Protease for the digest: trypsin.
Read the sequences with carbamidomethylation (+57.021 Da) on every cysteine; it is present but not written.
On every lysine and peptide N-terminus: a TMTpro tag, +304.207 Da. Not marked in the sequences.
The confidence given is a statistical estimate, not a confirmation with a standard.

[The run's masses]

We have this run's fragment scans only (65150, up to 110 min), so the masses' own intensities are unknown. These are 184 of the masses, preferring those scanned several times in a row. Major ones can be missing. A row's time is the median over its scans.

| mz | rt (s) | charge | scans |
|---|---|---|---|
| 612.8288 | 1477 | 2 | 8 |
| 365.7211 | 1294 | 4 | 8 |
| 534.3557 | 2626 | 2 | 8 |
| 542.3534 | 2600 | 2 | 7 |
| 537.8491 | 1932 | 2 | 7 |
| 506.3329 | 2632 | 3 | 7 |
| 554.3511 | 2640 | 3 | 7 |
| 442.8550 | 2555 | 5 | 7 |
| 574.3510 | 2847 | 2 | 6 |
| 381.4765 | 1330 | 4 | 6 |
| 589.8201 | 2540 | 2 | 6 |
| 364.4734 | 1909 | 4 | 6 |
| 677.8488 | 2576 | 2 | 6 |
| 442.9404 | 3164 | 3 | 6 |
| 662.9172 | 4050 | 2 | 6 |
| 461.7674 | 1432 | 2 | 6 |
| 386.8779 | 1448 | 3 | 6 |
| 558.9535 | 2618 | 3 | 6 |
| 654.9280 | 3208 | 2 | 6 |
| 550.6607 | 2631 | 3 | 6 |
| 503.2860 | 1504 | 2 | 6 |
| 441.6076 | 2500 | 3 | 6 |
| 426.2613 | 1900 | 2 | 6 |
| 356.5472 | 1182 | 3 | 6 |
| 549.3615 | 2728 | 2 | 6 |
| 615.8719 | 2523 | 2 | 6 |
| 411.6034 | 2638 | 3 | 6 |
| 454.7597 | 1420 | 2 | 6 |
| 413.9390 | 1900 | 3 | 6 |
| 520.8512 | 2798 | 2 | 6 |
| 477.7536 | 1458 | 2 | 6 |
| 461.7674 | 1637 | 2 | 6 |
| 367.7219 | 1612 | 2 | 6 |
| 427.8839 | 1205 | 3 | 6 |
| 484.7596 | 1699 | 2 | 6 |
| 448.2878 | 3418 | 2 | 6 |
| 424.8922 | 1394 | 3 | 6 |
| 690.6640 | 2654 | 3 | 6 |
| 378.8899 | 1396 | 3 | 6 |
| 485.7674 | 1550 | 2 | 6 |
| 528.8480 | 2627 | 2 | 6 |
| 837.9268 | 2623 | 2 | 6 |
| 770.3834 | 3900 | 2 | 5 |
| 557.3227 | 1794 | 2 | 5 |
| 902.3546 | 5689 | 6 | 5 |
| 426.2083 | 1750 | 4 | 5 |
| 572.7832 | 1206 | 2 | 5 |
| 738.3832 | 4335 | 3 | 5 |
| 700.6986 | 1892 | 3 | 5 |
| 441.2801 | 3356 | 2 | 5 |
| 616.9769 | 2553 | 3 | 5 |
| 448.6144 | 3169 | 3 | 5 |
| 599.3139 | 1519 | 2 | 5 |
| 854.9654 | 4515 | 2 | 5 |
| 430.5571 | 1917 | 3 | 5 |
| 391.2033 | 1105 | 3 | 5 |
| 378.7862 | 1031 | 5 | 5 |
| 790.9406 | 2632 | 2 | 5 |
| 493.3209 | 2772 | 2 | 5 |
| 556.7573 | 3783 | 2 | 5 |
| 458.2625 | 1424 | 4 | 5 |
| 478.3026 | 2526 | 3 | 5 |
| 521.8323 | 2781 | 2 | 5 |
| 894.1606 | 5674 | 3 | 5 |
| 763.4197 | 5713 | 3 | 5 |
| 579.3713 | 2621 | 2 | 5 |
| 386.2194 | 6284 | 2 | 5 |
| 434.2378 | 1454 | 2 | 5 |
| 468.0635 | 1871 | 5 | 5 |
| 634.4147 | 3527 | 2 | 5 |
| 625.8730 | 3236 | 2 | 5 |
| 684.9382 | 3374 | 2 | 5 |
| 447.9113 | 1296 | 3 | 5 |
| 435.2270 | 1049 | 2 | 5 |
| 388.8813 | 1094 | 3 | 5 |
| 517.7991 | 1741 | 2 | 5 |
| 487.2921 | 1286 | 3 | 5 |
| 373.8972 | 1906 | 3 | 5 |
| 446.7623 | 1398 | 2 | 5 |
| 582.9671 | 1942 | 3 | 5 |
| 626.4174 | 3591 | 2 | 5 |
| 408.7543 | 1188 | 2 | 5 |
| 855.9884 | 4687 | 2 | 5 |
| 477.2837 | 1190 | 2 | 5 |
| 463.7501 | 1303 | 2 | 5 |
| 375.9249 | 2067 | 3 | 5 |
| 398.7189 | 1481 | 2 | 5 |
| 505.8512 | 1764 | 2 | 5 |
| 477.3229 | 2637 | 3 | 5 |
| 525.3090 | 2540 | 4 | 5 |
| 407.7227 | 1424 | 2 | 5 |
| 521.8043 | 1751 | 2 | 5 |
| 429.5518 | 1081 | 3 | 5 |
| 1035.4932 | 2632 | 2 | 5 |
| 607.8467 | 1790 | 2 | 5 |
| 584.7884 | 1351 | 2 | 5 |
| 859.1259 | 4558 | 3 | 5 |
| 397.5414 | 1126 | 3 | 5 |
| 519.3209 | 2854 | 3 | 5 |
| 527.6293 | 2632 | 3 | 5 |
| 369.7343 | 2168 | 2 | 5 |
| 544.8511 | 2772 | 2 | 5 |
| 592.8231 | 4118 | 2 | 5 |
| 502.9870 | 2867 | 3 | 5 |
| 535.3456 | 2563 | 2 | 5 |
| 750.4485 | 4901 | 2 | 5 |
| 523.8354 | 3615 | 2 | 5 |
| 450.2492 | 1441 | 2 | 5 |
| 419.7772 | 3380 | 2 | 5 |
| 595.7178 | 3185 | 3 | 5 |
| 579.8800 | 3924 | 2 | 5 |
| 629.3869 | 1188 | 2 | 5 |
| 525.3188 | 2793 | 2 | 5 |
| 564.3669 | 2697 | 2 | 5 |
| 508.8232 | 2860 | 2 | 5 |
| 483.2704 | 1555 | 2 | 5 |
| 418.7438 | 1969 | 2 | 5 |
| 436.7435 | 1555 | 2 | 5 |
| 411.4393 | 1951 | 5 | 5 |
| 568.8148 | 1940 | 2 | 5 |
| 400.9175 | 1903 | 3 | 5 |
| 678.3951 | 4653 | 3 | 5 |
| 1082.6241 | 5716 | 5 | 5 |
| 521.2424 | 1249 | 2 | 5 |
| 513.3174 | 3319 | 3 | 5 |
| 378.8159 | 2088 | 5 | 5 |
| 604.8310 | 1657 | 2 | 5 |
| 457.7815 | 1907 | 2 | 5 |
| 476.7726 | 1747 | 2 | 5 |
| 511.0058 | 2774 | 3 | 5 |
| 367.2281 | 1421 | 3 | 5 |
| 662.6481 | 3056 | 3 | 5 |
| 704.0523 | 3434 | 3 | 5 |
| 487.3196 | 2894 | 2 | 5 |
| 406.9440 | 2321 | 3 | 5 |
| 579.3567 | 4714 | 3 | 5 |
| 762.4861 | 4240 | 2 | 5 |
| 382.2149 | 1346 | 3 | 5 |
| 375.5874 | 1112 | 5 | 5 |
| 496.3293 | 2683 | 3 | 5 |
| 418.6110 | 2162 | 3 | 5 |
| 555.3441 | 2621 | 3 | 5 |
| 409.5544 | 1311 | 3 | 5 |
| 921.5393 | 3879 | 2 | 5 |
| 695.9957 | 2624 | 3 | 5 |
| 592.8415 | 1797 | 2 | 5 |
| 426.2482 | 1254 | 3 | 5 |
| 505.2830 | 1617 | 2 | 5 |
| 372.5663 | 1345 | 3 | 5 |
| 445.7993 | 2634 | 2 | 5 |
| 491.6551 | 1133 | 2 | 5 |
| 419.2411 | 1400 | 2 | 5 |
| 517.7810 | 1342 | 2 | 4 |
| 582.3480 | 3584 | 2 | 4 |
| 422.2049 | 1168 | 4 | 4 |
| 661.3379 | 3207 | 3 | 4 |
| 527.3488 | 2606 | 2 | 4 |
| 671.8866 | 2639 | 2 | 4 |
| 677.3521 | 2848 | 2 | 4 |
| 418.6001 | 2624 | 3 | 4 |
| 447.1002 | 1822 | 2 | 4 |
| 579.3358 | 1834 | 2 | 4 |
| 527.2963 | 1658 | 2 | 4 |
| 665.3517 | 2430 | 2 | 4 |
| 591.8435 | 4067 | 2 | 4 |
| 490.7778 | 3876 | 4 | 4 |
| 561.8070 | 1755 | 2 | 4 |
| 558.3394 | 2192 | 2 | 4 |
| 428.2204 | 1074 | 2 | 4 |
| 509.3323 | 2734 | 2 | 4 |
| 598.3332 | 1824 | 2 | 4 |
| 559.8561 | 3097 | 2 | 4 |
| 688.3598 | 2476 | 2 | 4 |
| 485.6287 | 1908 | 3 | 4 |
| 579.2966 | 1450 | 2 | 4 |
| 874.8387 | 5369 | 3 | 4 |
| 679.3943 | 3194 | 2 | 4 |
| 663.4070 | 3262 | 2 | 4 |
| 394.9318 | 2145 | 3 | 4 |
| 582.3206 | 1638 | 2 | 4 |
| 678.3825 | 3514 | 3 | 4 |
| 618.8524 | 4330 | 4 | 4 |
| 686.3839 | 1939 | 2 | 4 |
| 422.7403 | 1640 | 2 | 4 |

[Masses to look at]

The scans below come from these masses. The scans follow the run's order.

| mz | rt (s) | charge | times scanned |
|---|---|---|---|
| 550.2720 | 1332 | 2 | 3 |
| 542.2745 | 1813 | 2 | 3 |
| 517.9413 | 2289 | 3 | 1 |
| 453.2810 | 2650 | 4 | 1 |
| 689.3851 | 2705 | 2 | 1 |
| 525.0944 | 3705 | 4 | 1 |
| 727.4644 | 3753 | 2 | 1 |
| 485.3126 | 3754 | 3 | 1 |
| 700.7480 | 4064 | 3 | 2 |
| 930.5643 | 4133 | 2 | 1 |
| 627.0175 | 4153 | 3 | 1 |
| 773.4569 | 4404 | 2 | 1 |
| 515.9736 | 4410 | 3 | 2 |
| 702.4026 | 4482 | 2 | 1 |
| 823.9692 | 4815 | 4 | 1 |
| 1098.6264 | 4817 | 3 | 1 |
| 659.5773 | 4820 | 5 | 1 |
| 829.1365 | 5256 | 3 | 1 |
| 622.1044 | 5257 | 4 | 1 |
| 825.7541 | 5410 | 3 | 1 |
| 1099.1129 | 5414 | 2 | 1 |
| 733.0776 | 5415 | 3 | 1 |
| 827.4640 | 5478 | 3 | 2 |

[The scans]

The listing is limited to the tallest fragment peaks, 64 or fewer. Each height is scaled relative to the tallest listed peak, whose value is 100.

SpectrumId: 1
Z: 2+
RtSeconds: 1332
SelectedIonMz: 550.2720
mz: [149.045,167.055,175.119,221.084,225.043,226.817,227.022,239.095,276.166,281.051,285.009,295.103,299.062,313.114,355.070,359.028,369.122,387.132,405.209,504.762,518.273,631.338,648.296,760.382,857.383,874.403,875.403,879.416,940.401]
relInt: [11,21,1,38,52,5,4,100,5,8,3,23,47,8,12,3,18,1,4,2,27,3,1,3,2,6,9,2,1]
Fragment ions: 175.119 = y1, 276.166 = y2, 405.209 = y3, 518.273 = parent-CH4SO 2+, 631.338 = b4-CH4SO, 648.296 = y6, 760.382 = b5-CH4SO
Peptide call: M[Oxidation]GADETR (strong, 90%)

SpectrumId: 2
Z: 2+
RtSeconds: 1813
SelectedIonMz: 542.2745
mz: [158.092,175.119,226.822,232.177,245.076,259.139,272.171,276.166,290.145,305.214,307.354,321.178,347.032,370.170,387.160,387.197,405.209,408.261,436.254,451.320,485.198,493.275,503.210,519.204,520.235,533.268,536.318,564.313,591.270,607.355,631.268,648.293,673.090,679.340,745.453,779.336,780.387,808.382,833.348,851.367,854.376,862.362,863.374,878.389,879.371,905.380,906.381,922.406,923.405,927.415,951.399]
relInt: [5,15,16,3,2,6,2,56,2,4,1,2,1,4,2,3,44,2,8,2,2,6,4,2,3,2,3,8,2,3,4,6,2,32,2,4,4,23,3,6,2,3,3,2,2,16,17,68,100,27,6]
Relative to scan 1, this peptide measures about 16.00 Da lighter. The peaks in common include that scan's y1, y2, y3 and y6.
Fragment ions: 158.092 = y1-NH3, 175.119 = y1, 245.076 = int DE, 259.139 = y2-NH3, 276.166 = y2, 305.214 = cleaved tag, 387.197 = y3-H2O, 405.209 = y3, 408.261 = a1, 436.254 = b1, 493.275 = b2, 503.210 = y4-NH3, 520.235 = y4, 533.268 = parent-H2O 2+, 536.318 = a3, 564.313 = b3, 591.270 = y5, 631.268 = y6-NH3, 648.293 = y6, 679.340 = b4, 780.387 = a5, 808.382 = b5
Peptide call: MGADETR (very strong, 99%)

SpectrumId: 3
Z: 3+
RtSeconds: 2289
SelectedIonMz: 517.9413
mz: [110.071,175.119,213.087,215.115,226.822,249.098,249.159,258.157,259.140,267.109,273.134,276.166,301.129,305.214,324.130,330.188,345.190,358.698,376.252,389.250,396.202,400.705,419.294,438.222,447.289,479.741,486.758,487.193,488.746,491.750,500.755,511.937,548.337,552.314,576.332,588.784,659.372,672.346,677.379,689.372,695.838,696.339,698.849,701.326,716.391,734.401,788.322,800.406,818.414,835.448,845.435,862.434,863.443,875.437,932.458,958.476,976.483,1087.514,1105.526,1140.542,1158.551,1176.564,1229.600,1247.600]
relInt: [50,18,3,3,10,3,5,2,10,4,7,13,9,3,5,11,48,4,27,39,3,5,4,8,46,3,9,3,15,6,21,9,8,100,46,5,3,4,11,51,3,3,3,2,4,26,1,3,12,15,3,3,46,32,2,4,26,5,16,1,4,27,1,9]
Fragment ions: 110.071 = imm(H), 175.119 = y1, 249.098 = int EH-H2O, 258.157 = y2-H2O, 259.140 = y2-NH3, 267.109 = int EH, 273.134 = int HY-CO, 276.166 = y2, 301.129 = int HY, 305.214 = cleaved tag, 324.130 = int GEH, 345.190 = y5 2+, 376.252 = b1, 389.250 = y3, 400.705 = y6-H2O 2+, 419.294 = a2, 438.222 = y7 2+, 447.289 = b2, 479.741 = y8-H2O 2+, 487.193 = int GEHY, 488.746 = y8 2+, 491.750 = b7-H2O 2+, 500.755 = b7 2+, 511.937 = parent-H2O 3+, 548.337 = a3, 552.314 = y4, 576.332 = b3, 588.784 = y10 2+, 659.372 = b4-H2O, 672.346 = y5-NH3, 677.379 = b4, 689.372 = y5, 716.391 = b5-H2O, 734.401 = b5, 800.406 = y6-H2O, 818.414 = y6, 835.448 = a6, 845.435 = b6-H2O, 863.443 = b6, 875.437 = y7, 958.476 = y8-H2O, 976.483 = y8, 1087.514 = y9-H2O, 1105.526 = y9, 1158.551 = y10-H2O, 1176.564 = y10
Peptide call: AAETGEHYITR (very strong, 99%)

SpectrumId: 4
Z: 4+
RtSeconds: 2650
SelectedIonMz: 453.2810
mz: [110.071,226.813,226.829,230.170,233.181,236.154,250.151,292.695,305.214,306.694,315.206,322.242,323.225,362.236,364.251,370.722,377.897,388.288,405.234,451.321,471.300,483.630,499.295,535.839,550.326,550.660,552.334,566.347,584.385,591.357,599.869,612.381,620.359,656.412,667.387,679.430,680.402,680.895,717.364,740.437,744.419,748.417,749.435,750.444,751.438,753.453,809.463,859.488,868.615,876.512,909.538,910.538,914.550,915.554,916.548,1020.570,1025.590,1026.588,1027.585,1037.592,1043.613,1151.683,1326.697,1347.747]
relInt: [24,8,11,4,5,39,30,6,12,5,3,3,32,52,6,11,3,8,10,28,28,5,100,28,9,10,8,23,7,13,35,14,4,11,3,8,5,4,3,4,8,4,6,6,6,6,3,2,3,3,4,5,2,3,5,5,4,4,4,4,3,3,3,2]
Fragment ions: 110.071 = imm(H), 250.151 = y4 2+, 305.214 = cleaved tag, 306.694 = b3 2+, 370.722 = y6 2+, 499.295 = y4, 535.839 = b7 2+, 550.326 = y9 2+, 584.385 = a3, 591.357 = b8-NH3 2+, 599.869 = b8 2+, 612.381 = b3, 656.412 = b9 2+, 740.437 = y6
Peptide call: HLGVLVFQIPVQR (strong, 90%)

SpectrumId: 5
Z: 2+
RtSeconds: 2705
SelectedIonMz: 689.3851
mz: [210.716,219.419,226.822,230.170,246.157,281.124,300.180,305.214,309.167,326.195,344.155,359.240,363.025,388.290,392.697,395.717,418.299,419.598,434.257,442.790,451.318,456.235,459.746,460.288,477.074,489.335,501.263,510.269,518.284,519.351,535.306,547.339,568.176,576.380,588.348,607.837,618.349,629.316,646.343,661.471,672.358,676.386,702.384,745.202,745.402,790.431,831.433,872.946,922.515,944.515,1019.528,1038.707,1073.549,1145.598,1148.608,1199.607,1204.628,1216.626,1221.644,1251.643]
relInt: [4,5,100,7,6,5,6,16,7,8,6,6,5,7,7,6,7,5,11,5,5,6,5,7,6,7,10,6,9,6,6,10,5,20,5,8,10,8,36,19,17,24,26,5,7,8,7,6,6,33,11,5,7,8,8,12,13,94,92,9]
Fragment ions: 246.157 = y2, 305.214 = cleaved tag, 359.240 = y3, 434.257 = b1, 460.288 = y4, 519.351 = a2, 547.339 = b2, 588.348 = y5, 676.386 = b3, 702.384 = y6, 790.431 = b4, 831.433 = y7, 944.515 = y8, 1019.528 = b6
Peptide call: ELENQTLAR (very strong, 99%)

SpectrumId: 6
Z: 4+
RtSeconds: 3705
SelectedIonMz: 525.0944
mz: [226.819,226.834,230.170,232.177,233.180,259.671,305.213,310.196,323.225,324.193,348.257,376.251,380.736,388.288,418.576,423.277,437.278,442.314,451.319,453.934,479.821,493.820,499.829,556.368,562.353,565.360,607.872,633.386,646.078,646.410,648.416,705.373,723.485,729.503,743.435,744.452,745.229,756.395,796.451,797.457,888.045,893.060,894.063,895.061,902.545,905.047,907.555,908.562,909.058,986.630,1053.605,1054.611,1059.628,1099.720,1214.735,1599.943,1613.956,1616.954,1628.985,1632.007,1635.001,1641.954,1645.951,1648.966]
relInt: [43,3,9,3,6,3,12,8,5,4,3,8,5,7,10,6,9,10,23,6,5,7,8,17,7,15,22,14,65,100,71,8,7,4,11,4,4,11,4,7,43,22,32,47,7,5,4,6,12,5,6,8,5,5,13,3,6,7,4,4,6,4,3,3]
Fragment ions: 259.671 = b2 2+, 305.213 = cleaved tag, 324.193 = b3 2+, 380.736 = b4 2+, 437.278 = b5 2+, 442.314 = y2 2+, 451.319 = y1, 493.820 = b6 2+, 499.829 = y3 2+, 556.368 = y4 2+, 607.872 = b8 2+, 743.435 = b4-NH3, 986.630 = b6, 1099.720 = b7, 1214.735 = b8
Peptide call: GREIIILDKK (very strong, 99%)

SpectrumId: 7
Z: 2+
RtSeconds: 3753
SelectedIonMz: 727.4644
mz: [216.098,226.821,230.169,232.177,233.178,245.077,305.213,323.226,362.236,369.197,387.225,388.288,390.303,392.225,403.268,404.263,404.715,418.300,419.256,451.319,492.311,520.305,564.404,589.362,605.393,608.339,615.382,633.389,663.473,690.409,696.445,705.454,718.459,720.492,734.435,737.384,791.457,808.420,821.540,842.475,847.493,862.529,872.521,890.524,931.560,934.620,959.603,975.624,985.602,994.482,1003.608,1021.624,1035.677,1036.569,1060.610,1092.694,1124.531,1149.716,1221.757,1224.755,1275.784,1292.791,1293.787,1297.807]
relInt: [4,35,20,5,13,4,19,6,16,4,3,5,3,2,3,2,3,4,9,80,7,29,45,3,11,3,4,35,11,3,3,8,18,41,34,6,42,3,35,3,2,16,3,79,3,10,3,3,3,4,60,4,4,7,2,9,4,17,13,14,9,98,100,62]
Fragment ions: 305.213 = cleaved tag, 362.236 = b1, 419.256 = b2, 451.319 = y1, 492.311 = a3, 520.305 = b3, 564.404 = y2, 605.393 = a4, 615.382 = b4-H2O, 633.389 = b4, 663.473 = y3, 718.459 = parent-H2O 2+, 720.492 = y4, 734.435 = b5, 791.457 = b6, 821.540 = y5, 862.529 = a7, 872.521 = b7-H2O, 890.524 = b7, 934.620 = y6, 985.602 = b8-H2O, 1003.608 = b8, 1035.677 = y7, 1092.694 = y8
Peptide call: GGTLTGVIK (very strong, 99%)

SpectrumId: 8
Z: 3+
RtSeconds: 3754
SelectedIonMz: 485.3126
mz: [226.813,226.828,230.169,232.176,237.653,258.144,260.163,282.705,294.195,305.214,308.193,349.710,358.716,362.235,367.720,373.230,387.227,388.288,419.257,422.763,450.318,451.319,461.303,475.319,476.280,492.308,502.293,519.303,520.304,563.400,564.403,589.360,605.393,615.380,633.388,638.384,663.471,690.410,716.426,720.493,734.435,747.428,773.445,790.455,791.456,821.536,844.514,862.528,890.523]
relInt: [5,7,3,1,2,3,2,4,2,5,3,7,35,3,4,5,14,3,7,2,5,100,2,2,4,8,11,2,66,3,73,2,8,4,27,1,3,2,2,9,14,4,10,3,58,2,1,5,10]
The same neutral mass as scan 7, in a different charge state and at about the same time. Shared peaks include scan 7's b5, b6, b7, y1, y2, y3, y4 and y5.
Fragment ions: 258.144 = int TGV, 282.705 = y2 2+, 305.214 = cleaved tag, 362.235 = b1, 419.257 = b2, 451.319 = y1, 492.308 = a3, 502.293 = b3-H2O, 520.304 = b3, 564.403 = y2, 605.393 = a4, 615.380 = b4-H2O, 633.388 = b4, 663.471 = y3, 716.426 = b5-H2O, 720.493 = y4, 734.435 = b5, 773.445 = b6-H2O, 791.456 = b6, 821.536 = y5, 862.528 = a7, 890.523 = b7
Peptide call: GGTLTGVIK (very strong, 99%)

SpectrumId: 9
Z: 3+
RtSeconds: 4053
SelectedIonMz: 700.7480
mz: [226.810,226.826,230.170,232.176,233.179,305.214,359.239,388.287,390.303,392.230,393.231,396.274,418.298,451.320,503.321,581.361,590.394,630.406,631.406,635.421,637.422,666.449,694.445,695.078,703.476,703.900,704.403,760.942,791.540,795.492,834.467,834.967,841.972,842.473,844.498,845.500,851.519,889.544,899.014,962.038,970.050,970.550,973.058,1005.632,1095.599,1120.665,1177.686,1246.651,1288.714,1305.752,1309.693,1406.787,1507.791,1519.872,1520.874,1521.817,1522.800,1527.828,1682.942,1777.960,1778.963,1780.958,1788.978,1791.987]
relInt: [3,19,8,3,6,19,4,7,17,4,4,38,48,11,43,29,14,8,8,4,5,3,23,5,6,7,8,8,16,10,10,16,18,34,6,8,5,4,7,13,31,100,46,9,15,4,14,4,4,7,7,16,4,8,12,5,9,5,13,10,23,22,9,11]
Fragment ions: 305.214 = cleaved tag, 390.303 = a1, 396.274 = y4 2+, 418.298 = b1, 451.320 = y1, 503.321 = y6 2+, 581.361 = b2, 590.394 = y2-NH3, 666.449 = a3, 694.445 = b3, 695.078 = parent-NH3 3+, 703.476 = y3-NH3, 703.900 = y10 2+, 704.403 = y10 2+ iso1, 791.540 = y4, 795.492 = b4, 841.972 = y12 2+, 842.473 = y12 2+ iso1, 889.544 = y5-NH3, 1005.632 = y6, 1095.599 = b7, 1120.665 = y7, 1177.686 = y8, 1288.714 = y9-NH3, 1305.752 = y9, 1309.693 = b9, 1406.787 = y10, 1519.872 = y11, 1520.874 = y11 iso1, 1682.942 = y12
Peptide call: IYLTQGDVDAIRK (very strong, 99%)

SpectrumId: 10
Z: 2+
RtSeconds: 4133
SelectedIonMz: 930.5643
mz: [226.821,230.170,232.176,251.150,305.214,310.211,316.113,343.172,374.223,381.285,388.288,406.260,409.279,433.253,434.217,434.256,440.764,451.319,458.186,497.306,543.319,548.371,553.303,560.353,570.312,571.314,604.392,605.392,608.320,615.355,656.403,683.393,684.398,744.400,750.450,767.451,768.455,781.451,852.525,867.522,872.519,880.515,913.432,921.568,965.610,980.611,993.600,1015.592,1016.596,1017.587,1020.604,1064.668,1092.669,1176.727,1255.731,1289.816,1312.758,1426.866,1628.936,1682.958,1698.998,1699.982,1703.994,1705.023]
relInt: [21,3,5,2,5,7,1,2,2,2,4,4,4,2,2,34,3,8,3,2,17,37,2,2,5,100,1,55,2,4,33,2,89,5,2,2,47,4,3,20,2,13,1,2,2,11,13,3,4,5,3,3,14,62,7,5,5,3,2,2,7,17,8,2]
Fragment ions: 251.150 = int HI, 305.214 = cleaved tag, 310.211 = int IPV, 406.260 = a1, 409.279 = int PVLV, 434.256 = b1, 440.764 = b5 2+, 451.319 = y1, 497.306 = b6 2+, 543.319 = a2, 548.371 = y2, 553.303 = b2-H2O, 571.314 = b2, 605.392 = y3, 656.403 = a3, 684.398 = b3, 768.455 = y4, 781.451 = b4, 852.525 = a5, 867.522 = y5, 880.515 = b5, 965.610 = a6, 980.611 = y6, 993.600 = b6, 1064.668 = a7, 1092.669 = b7, 1176.727 = y8, 1255.731 = b8, 1289.816 = y9, 1312.758 = b9, 1426.866 = y10
Peptide call: EHIPVLVYGPK (very strong, 99%)

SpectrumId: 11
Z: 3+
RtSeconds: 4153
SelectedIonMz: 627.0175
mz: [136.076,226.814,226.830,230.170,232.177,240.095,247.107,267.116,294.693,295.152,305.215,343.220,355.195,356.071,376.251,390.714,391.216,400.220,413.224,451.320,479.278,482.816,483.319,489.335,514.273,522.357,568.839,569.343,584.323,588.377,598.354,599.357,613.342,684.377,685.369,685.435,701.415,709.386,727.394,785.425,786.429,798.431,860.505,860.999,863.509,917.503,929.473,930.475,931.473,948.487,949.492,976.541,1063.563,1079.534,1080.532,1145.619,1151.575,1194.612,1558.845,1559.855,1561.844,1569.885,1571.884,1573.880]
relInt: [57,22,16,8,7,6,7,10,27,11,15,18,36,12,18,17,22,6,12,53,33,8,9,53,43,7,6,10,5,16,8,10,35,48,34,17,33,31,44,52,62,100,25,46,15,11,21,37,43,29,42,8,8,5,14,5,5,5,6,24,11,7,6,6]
Fragment ions: 294.693 = y2 2+, 305.215 = cleaved tag, 343.220 = y3 2+, 376.251 = b1, 451.320 = y1, 489.335 = b2, 588.377 = y2, 685.435 = y3, 701.415 = b4, 1194.612 = b9
Peptide call: AIPDFGSAMPHK (very strong, 99%)
Probable co-eluting peptide: SSFTAMYTAVTTHR [z=3] - 413.224 = y3, 479.278 = b2, 514.273 = y4, 613.342 = y5, 684.377 = y6, 727.394 = b4, 785.425 = y7, 798.431 = b5, 929.473 = b6, 948.487 = y8, 1079.534 = y9

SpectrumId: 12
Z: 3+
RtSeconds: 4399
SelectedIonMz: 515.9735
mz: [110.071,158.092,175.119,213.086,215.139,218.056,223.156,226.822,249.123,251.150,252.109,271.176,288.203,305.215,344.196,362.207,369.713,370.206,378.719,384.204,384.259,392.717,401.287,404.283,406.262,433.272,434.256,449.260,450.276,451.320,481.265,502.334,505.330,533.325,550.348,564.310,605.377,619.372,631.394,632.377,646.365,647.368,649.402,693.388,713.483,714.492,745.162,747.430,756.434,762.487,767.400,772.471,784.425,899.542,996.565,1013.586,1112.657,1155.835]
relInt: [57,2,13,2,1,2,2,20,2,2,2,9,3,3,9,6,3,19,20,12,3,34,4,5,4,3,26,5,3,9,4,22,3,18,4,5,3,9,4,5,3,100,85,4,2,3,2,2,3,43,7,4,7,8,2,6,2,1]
Fragment ions: 110.071 = imm(H), 158.092 = y1-NH3, 175.119 = y1, 215.139 = int TI, 223.156 = int HL-CO, 249.123 = int FT, 251.150 = int HL, 252.109 = int NH, 271.176 = y2-NH3, 288.203 = y2, 305.215 = cleaved tag, 344.196 = int LFT-H2O, 362.207 = int LFT, 384.204 = b4-NH3 2+, 384.259 = y3-NH3, 392.717 = b4 2+, 401.287 = y3, 406.262 = a1, 434.256 = b1, 449.260 = b5 2+, 450.276 = y7 2+, 502.334 = y4, 505.330 = a2, 533.325 = b2, 564.310 = b7-H2O 2+, 619.372 = a3, 631.394 = y5-H2O, 632.377 = y5-NH3, 647.368 = b3, 649.402 = y5, 756.434 = a4, 762.487 = y6, 767.400 = b4-NH3, 784.425 = b4, 899.542 = y7, 996.565 = y8-NH3, 1013.586 = y8, 1112.657 = y9
Peptide call: EVNHLFTIIR (very strong, 99%)

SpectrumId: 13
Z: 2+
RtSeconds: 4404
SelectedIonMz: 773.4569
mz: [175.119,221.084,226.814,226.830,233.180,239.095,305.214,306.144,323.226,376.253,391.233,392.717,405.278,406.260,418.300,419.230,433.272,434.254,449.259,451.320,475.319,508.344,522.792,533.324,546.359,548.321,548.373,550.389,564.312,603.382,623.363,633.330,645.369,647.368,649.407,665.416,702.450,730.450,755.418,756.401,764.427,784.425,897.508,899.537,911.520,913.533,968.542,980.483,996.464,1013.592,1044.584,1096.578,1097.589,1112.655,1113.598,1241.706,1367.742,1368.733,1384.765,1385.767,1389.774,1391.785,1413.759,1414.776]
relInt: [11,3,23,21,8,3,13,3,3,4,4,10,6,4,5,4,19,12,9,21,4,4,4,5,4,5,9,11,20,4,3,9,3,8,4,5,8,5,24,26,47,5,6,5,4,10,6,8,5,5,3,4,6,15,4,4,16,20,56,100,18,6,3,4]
The same neutral mass as scan 12, at another charge and at about the same time. The peaks in common include scan 12's b3, b4, b5 2+, y1, y5, y7, y8 and y9.
Fragment ions: 175.119 = y1, 305.214 = cleaved tag, 406.260 = a1, 434.254 = b1, 449.259 = b5 2+, 522.792 = b6 2+, 533.324 = b2, 548.321 = y9-NH3 2+, 564.312 = b7-H2O 2+, 647.368 = b3, 649.407 = y5, 784.425 = b4, 897.508 = b5, 899.537 = y7, 1013.592 = y8, 1044.584 = b6, 1112.655 = y9
Peptide call: EVNHLFTIIR (very strong, 99%)

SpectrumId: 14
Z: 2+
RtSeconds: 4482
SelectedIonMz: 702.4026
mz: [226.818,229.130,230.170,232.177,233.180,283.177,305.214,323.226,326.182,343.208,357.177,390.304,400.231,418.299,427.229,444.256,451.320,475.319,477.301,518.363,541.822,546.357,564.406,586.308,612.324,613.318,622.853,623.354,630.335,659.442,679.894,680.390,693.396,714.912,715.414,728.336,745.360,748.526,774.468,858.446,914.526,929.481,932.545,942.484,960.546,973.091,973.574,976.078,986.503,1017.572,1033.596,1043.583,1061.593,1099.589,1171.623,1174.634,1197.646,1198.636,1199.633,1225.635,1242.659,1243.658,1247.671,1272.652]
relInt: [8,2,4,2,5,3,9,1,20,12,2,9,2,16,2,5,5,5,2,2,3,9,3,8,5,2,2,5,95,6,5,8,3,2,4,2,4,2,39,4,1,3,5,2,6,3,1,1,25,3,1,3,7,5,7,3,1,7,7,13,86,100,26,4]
Fragment ions: 229.130 = y2-NH3, 305.214 = cleaved tag, 326.182 = y3-NH3, 343.208 = y3, 357.177 = int GALD, 390.304 = a1, 418.299 = b1, 427.229 = y4-NH3, 444.256 = y4, 475.319 = b2, 518.363 = a3, 546.357 = b3, 612.324 = y5-H2O, 630.335 = y5, 659.442 = b4, 693.396 = parent-H2O 2+, 728.336 = y6-NH3, 745.360 = y6, 774.468 = b5, 858.446 = y7, 929.481 = y8, 932.545 = a6, 960.546 = b6, 986.503 = y9, 1033.596 = a7, 1043.583 = b7-H2O, 1061.593 = b7
Peptide call: IGALDWTPAR (very strong, 99%)

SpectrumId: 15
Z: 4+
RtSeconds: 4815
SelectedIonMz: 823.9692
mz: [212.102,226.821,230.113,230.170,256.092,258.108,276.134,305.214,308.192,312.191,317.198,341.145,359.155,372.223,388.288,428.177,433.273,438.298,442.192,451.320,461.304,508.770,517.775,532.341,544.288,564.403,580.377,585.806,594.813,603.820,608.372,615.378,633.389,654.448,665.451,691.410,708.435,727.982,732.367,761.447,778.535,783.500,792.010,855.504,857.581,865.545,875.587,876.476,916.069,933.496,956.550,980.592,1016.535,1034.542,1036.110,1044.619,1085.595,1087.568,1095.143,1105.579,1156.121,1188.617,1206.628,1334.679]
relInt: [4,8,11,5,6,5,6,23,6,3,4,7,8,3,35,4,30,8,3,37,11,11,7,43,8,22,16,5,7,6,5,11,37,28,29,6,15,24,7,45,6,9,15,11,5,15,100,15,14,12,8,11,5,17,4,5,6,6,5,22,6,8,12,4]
Fragment ions: 212.102 = int TQ-H2O, 230.113 = int TQ, 258.108 = int QE, 276.134 = int FQ, 305.214 = cleaved tag, 312.191 = int PLT, 341.145 = int TQE-H2O, 359.155 = int TQE, 433.273 = b1, 438.298 = y5 2+, 451.320 = y1, 532.341 = b2, 564.403 = y2, 580.377 = int FK, 615.378 = b3-H2O, 633.389 = b3, 654.448 = y6 2+, 665.451 = y3, 708.435 = int QFK, 727.982 = y7 2+, 761.447 = b4, 778.535 = y4, 783.500 = y8-NH3 2+, 792.010 = y8 2+, 855.504 = int FQFK, 857.581 = y5-H2O, 865.545 = y9 2+, 875.587 = y5, 916.069 = y10 2+, 980.592 = y11 2+, 1016.535 = b7-NH3, 1036.110 = y12-NH3 2+, 1044.619 = y12 2+, 1087.568 = b8-NH3, 1095.143 = y13 2+, 1188.617 = b9-NH3
Peptide call: QVTQNGTATQETFQFKPLTLK (very strong, 99%)

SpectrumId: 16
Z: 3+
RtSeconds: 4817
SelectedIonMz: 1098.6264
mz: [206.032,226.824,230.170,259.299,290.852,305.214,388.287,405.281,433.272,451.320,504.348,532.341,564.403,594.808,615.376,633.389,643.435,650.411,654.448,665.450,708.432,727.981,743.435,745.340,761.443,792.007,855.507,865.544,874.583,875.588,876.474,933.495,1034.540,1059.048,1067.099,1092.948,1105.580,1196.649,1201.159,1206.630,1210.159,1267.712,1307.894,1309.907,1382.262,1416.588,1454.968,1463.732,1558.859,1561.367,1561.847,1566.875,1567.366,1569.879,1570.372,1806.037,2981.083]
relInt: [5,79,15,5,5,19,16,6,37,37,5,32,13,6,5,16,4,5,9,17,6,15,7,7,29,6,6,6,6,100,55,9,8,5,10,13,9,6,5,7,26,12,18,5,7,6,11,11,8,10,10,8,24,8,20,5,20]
Relative to scan 15, the neutral mass is about 1.01 Da heavier. Shared peaks include that scan's y1, y2, y3, y5, y6 2+, y7 2+, y8 2+ and y9 2+.
Fragment ions: 305.214 = cleaved tag, 405.281 = a1, 433.272 = b1, 451.320 = y1, 504.348 = a2, 532.341 = b2, 564.403 = y2, 615.376 = b3-H2O, 633.389 = b3, 654.448 = y6 2+, 665.450 = y3, 708.432 = int QFK, 727.981 = y7 2+, 743.435 = b4-H2O, 761.443 = b4, 792.007 = y8 2+, 855.507 = int FQFK, 865.544 = y9 2+, 875.588 = y5, 876.474 = b5, 933.495 = b6, 1034.540 = b7, 1092.948 = parent-NH3 3+, 1105.580 = b8, 1206.630 = b9, 1307.894 = y6, 1454.968 = y7, 1463.732 = b11
Peptide call: QVTQN[Deamidated]GTATQETFQFKPLTLK (very strong, 99%)

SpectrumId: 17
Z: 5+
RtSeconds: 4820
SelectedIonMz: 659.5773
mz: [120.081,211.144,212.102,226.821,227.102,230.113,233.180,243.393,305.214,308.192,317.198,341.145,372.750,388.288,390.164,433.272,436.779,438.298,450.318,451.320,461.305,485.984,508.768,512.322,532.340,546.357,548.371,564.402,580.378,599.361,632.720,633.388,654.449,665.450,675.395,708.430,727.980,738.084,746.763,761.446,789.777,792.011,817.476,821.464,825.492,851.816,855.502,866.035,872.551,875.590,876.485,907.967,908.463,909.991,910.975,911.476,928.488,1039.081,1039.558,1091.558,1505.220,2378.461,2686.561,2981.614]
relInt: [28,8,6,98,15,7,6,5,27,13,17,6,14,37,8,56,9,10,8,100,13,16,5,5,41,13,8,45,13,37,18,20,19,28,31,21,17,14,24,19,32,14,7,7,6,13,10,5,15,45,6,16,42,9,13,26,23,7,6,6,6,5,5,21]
Same neutral mass as scan 16, at another charge and at about the same time. Recurring here: scan 16's b4, y1, y2, y3, y5, y6 2+, y7 2+ and y8 2+.
Fragment ions: 120.081 = imm(F), 212.102 = int GTA-H2O, 230.113 = int GTA, 305.214 = cleaved tag, 433.272 = b1, 438.298 = y5 2+, 451.320 = y1, 532.340 = b2, 564.402 = y2, 633.388 = b3, 654.449 = y6 2+, 665.450 = y3, 708.430 = int QFK, 727.980 = y7 2+, 761.446 = b4, 792.011 = y8 2+, 855.502 = int FQFK, 875.590 = y5
Peptide call: QVTQN[Deamidated]GTATQETFQFKPLTLK (strong, 85%)

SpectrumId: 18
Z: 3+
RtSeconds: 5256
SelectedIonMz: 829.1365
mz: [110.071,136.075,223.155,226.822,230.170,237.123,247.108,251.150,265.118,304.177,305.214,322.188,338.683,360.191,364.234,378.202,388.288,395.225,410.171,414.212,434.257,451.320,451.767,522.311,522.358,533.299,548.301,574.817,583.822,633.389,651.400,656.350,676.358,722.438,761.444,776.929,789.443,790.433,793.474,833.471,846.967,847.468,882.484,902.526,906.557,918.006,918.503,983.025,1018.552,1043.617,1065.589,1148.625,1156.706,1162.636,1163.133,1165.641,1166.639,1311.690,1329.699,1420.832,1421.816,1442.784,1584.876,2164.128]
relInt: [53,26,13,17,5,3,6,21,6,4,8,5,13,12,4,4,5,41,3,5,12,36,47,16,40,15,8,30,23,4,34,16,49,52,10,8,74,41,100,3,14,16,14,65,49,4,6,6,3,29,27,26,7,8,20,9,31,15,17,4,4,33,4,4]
Fragment ions: 110.071 = imm(H), 136.075 = imm(Y), 223.155 = int LH-CO, 237.123 = int YT-CO, 247.108 = int YT-H2O, 251.150 = int LH, 265.118 = int YT, 305.214 = cleaved tag, 322.188 = int HLA, 360.191 = int LYT-H2O, 364.234 = int LHL, 378.202 = int LYT, 414.212 = int YLH, 434.257 = b1, 451.320 = y1, 522.311 = y7 2+, 522.358 = y2, 548.301 = b2, 633.389 = y3-H2O, 651.400 = y3, 676.358 = b3, 722.438 = y4, 761.444 = a4, 789.443 = b4, 790.433 = b10 2+, 793.474 = y5, 846.967 = b11 2+, 847.468 = b11 2+ iso1, 882.484 = b12 2+, 902.526 = b5, 906.557 = y6, 918.006 = b13 2+, 918.503 = b13 2+ iso1, 1043.617 = y7, 1065.589 = b6, 1148.625 = b7-H2O, 1156.706 = y8, 1166.639 = b7, 1311.690 = b8-H2O, 1329.699 = b8, 1442.784 = b9
Peptide call: ENQILYTYLHLAAEAK (very strong, 99%)

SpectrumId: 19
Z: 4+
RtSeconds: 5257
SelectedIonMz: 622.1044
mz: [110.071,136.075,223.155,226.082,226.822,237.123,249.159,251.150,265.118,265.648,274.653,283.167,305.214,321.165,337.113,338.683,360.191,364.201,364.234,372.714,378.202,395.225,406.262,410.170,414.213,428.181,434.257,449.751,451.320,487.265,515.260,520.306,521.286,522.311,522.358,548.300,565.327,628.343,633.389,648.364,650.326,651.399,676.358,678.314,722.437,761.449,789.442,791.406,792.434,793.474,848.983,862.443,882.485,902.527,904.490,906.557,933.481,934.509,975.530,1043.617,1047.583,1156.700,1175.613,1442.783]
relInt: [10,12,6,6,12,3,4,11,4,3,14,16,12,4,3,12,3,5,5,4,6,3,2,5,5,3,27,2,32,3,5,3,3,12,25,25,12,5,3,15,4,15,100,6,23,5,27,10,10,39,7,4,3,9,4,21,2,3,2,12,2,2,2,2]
The same neutral mass as scan 18, in a different charge state and at about the same time. Shared peaks include scan 18's y2, y3, y4, y5, y6, y7, y7 2+ and y8.
Fragment ions: 110.071 = imm(H), 136.075 = imm(Y), 223.155 = int LH-CO, 237.123 = int YT-CO, 251.150 = int LH, 265.118 = int YT, 305.214 = cleaved tag, 360.191 = int LYT-H2O, 364.234 = int LHL, 378.202 = int LYT, 406.262 = a1, 410.170 = int YTY-H2O, 414.213 = int YLH, 428.181 = int YTY, 434.257 = b1, 451.320 = y1, 515.260 = int TYLH, 520.306 = a2, 522.311 = y7 2+, 522.358 = y2, 548.300 = b2, 633.389 = y3-H2O, 648.364 = a3, 651.399 = y3, 676.358 = b3, 722.437 = y4, 761.449 = a4, 789.442 = b4, 792.434 = y11 2+, 793.474 = y5, 848.983 = y12 2+, 882.485 = b12 2+, 902.527 = b5, 906.557 = y6, 1043.617 = y7, 1047.583 = b6-H2O, 1156.700 = y8, 1442.783 = b9
Peptide call: ENQILYTYLHLAAEAK (very strong, 99%)

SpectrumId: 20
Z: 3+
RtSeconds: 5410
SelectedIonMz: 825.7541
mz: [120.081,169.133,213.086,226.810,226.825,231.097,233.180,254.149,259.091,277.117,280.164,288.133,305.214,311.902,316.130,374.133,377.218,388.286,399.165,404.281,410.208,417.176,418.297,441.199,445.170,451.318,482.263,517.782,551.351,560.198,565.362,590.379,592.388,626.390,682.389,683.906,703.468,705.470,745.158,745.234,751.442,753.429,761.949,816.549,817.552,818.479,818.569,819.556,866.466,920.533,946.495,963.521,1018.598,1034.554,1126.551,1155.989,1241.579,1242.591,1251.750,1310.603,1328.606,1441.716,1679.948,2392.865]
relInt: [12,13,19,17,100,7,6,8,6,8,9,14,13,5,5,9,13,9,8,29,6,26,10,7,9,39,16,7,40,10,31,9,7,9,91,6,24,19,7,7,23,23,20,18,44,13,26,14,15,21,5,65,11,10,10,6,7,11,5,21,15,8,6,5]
Fragment ions: 120.081 = imm(F), 213.086 = int PD, 277.117 = int FE, 305.214 = cleaved tag, 316.130 = int AD[Dehydrated]F, 374.133 = int D[Dehydrated]FE, 399.165 = int PDW, 404.281 = b1, 445.170 = int AD[Dehydrated]FE, 451.318 = y1, 482.263 = y5 2+, 517.782 = y6 2+, 551.351 = b2, 565.362 = y2, 682.389 = b3, 751.442 = y3, 753.429 = b4, 866.466 = y4, 946.495 = y5-NH3, 963.521 = y5, 1034.554 = y6, 1126.551 = b7, 1241.579 = b8, 1310.603 = b9-H2O, 1328.606 = b9
Peptide call: VFMAD[Dehydrated]FEDSLAPDWNK (weak, 55%) / VFMADFE[Dehydrated]DSLAPDWNK (very weak, 25%) / VFMADFED[Dehydrated]SLAPDWNK (very weak, 5%)

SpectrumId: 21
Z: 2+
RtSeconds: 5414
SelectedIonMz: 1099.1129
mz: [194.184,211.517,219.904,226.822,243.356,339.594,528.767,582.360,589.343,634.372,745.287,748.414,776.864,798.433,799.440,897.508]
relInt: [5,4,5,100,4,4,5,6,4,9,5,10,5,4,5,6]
Fragment ions: 582.360 = y2, 634.372 = b3, 748.414 = b4, 798.433 = y4, 897.508 = y5
Peptide call: SLENPWGLVVSEMK (strong, 90%)

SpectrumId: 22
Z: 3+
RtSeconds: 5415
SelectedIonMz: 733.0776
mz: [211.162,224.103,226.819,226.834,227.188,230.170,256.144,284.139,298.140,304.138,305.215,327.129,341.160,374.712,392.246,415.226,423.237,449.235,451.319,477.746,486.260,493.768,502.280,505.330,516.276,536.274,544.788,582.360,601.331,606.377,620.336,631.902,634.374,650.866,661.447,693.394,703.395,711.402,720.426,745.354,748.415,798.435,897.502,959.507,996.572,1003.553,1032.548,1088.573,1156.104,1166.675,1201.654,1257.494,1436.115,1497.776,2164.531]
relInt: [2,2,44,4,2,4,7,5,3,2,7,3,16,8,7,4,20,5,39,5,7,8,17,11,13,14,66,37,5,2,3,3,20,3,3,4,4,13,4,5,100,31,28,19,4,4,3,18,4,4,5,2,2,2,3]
The same neutral mass as scan 21, in a different charge state and at about the same time. The peaks in common include that scan's b3, b4, y2, y4 and y5.
Fragment ions: 256.144 = int PW-CO, 284.139 = int PW, 305.215 = cleaved tag, 341.160 = int PWG, 392.246 = b1, 451.319 = y1, 505.330 = b2, 582.360 = y2, 606.377 = a3, 634.374 = b3, 693.394 = y3-H2O, 711.402 = y3, 748.415 = b4, 798.435 = y4, 897.502 = y5, 996.572 = y6, 1088.573 = b7, 1166.675 = y8, 1201.654 = b8
Peptide call: SLENPWGLVVSEMK (very strong, 99%)

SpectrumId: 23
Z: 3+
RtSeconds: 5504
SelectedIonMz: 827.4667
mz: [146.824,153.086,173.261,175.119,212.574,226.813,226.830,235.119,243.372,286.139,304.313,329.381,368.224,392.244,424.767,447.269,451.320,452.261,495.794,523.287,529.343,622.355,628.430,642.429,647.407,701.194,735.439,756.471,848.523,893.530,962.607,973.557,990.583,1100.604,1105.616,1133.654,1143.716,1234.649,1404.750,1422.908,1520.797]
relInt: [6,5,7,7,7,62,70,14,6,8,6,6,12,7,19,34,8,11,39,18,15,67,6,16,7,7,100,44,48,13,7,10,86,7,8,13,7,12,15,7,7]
Fragment ions: 175.119 = y1, 235.119 = int PH, 286.139 = int LDG, 392.244 = b1, 447.269 = y8 2+, 495.794 = y9 2+, 523.287 = b2, 529.343 = y5, 622.355 = b3, 642.429 = y6, 735.439 = b4, 756.471 = y7, 848.523 = b5, 893.530 = y8, 973.557 = y9-NH3, 990.583 = y9, 1105.616 = y10, 1133.654 = b8, 1234.649 = y11, 1404.750 = y13
Peptide call: SMVLILDGIEDPHNLGAILR (very strong, 99%)

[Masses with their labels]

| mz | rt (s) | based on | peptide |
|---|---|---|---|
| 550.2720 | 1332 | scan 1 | M[Oxidation]GADETR |
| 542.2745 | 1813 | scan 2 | MGADETR |
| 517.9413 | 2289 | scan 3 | AAETGEHYITR |
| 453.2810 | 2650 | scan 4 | HLGVLVFQIPVQR |
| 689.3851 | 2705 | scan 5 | ELENQTLAR |
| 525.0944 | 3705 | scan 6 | GREIIILDKK |
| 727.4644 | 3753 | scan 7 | GGTLTGVIK |
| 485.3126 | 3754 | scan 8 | GGTLTGVIK |
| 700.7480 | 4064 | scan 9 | IYLTQGDVDAIRK |
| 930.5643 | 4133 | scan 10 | EHIPVLVYGPK |
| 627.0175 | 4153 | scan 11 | AIPDFGSAMPHK |
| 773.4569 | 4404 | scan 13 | EVNHLFTIIR |
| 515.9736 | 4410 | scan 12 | EVNHLFTIIR |
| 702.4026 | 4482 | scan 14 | IGALDWTPAR |
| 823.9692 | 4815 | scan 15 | QVTQNGTATQETFQFKPLTLK |
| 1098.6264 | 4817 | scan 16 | QVTQN[Deamidated]GTATQETFQFKPLTLK |
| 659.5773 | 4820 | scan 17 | QVTQN[Deamidated]GTATQETFQFKPLTLK |
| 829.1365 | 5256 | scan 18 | ENQILYTYLHLAAEAK |
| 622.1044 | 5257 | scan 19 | ENQILYTYLHLAAEAK |
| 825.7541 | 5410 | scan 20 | VFMAD[Dehydrated]FEDSLAPDWNK (site uncertain) |
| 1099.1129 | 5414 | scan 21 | SLENPWGLVVSEMK |
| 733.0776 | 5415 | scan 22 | SLENPWGLVVSEMK |
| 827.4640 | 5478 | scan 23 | SMVLILDGIEDPHNLGAILR |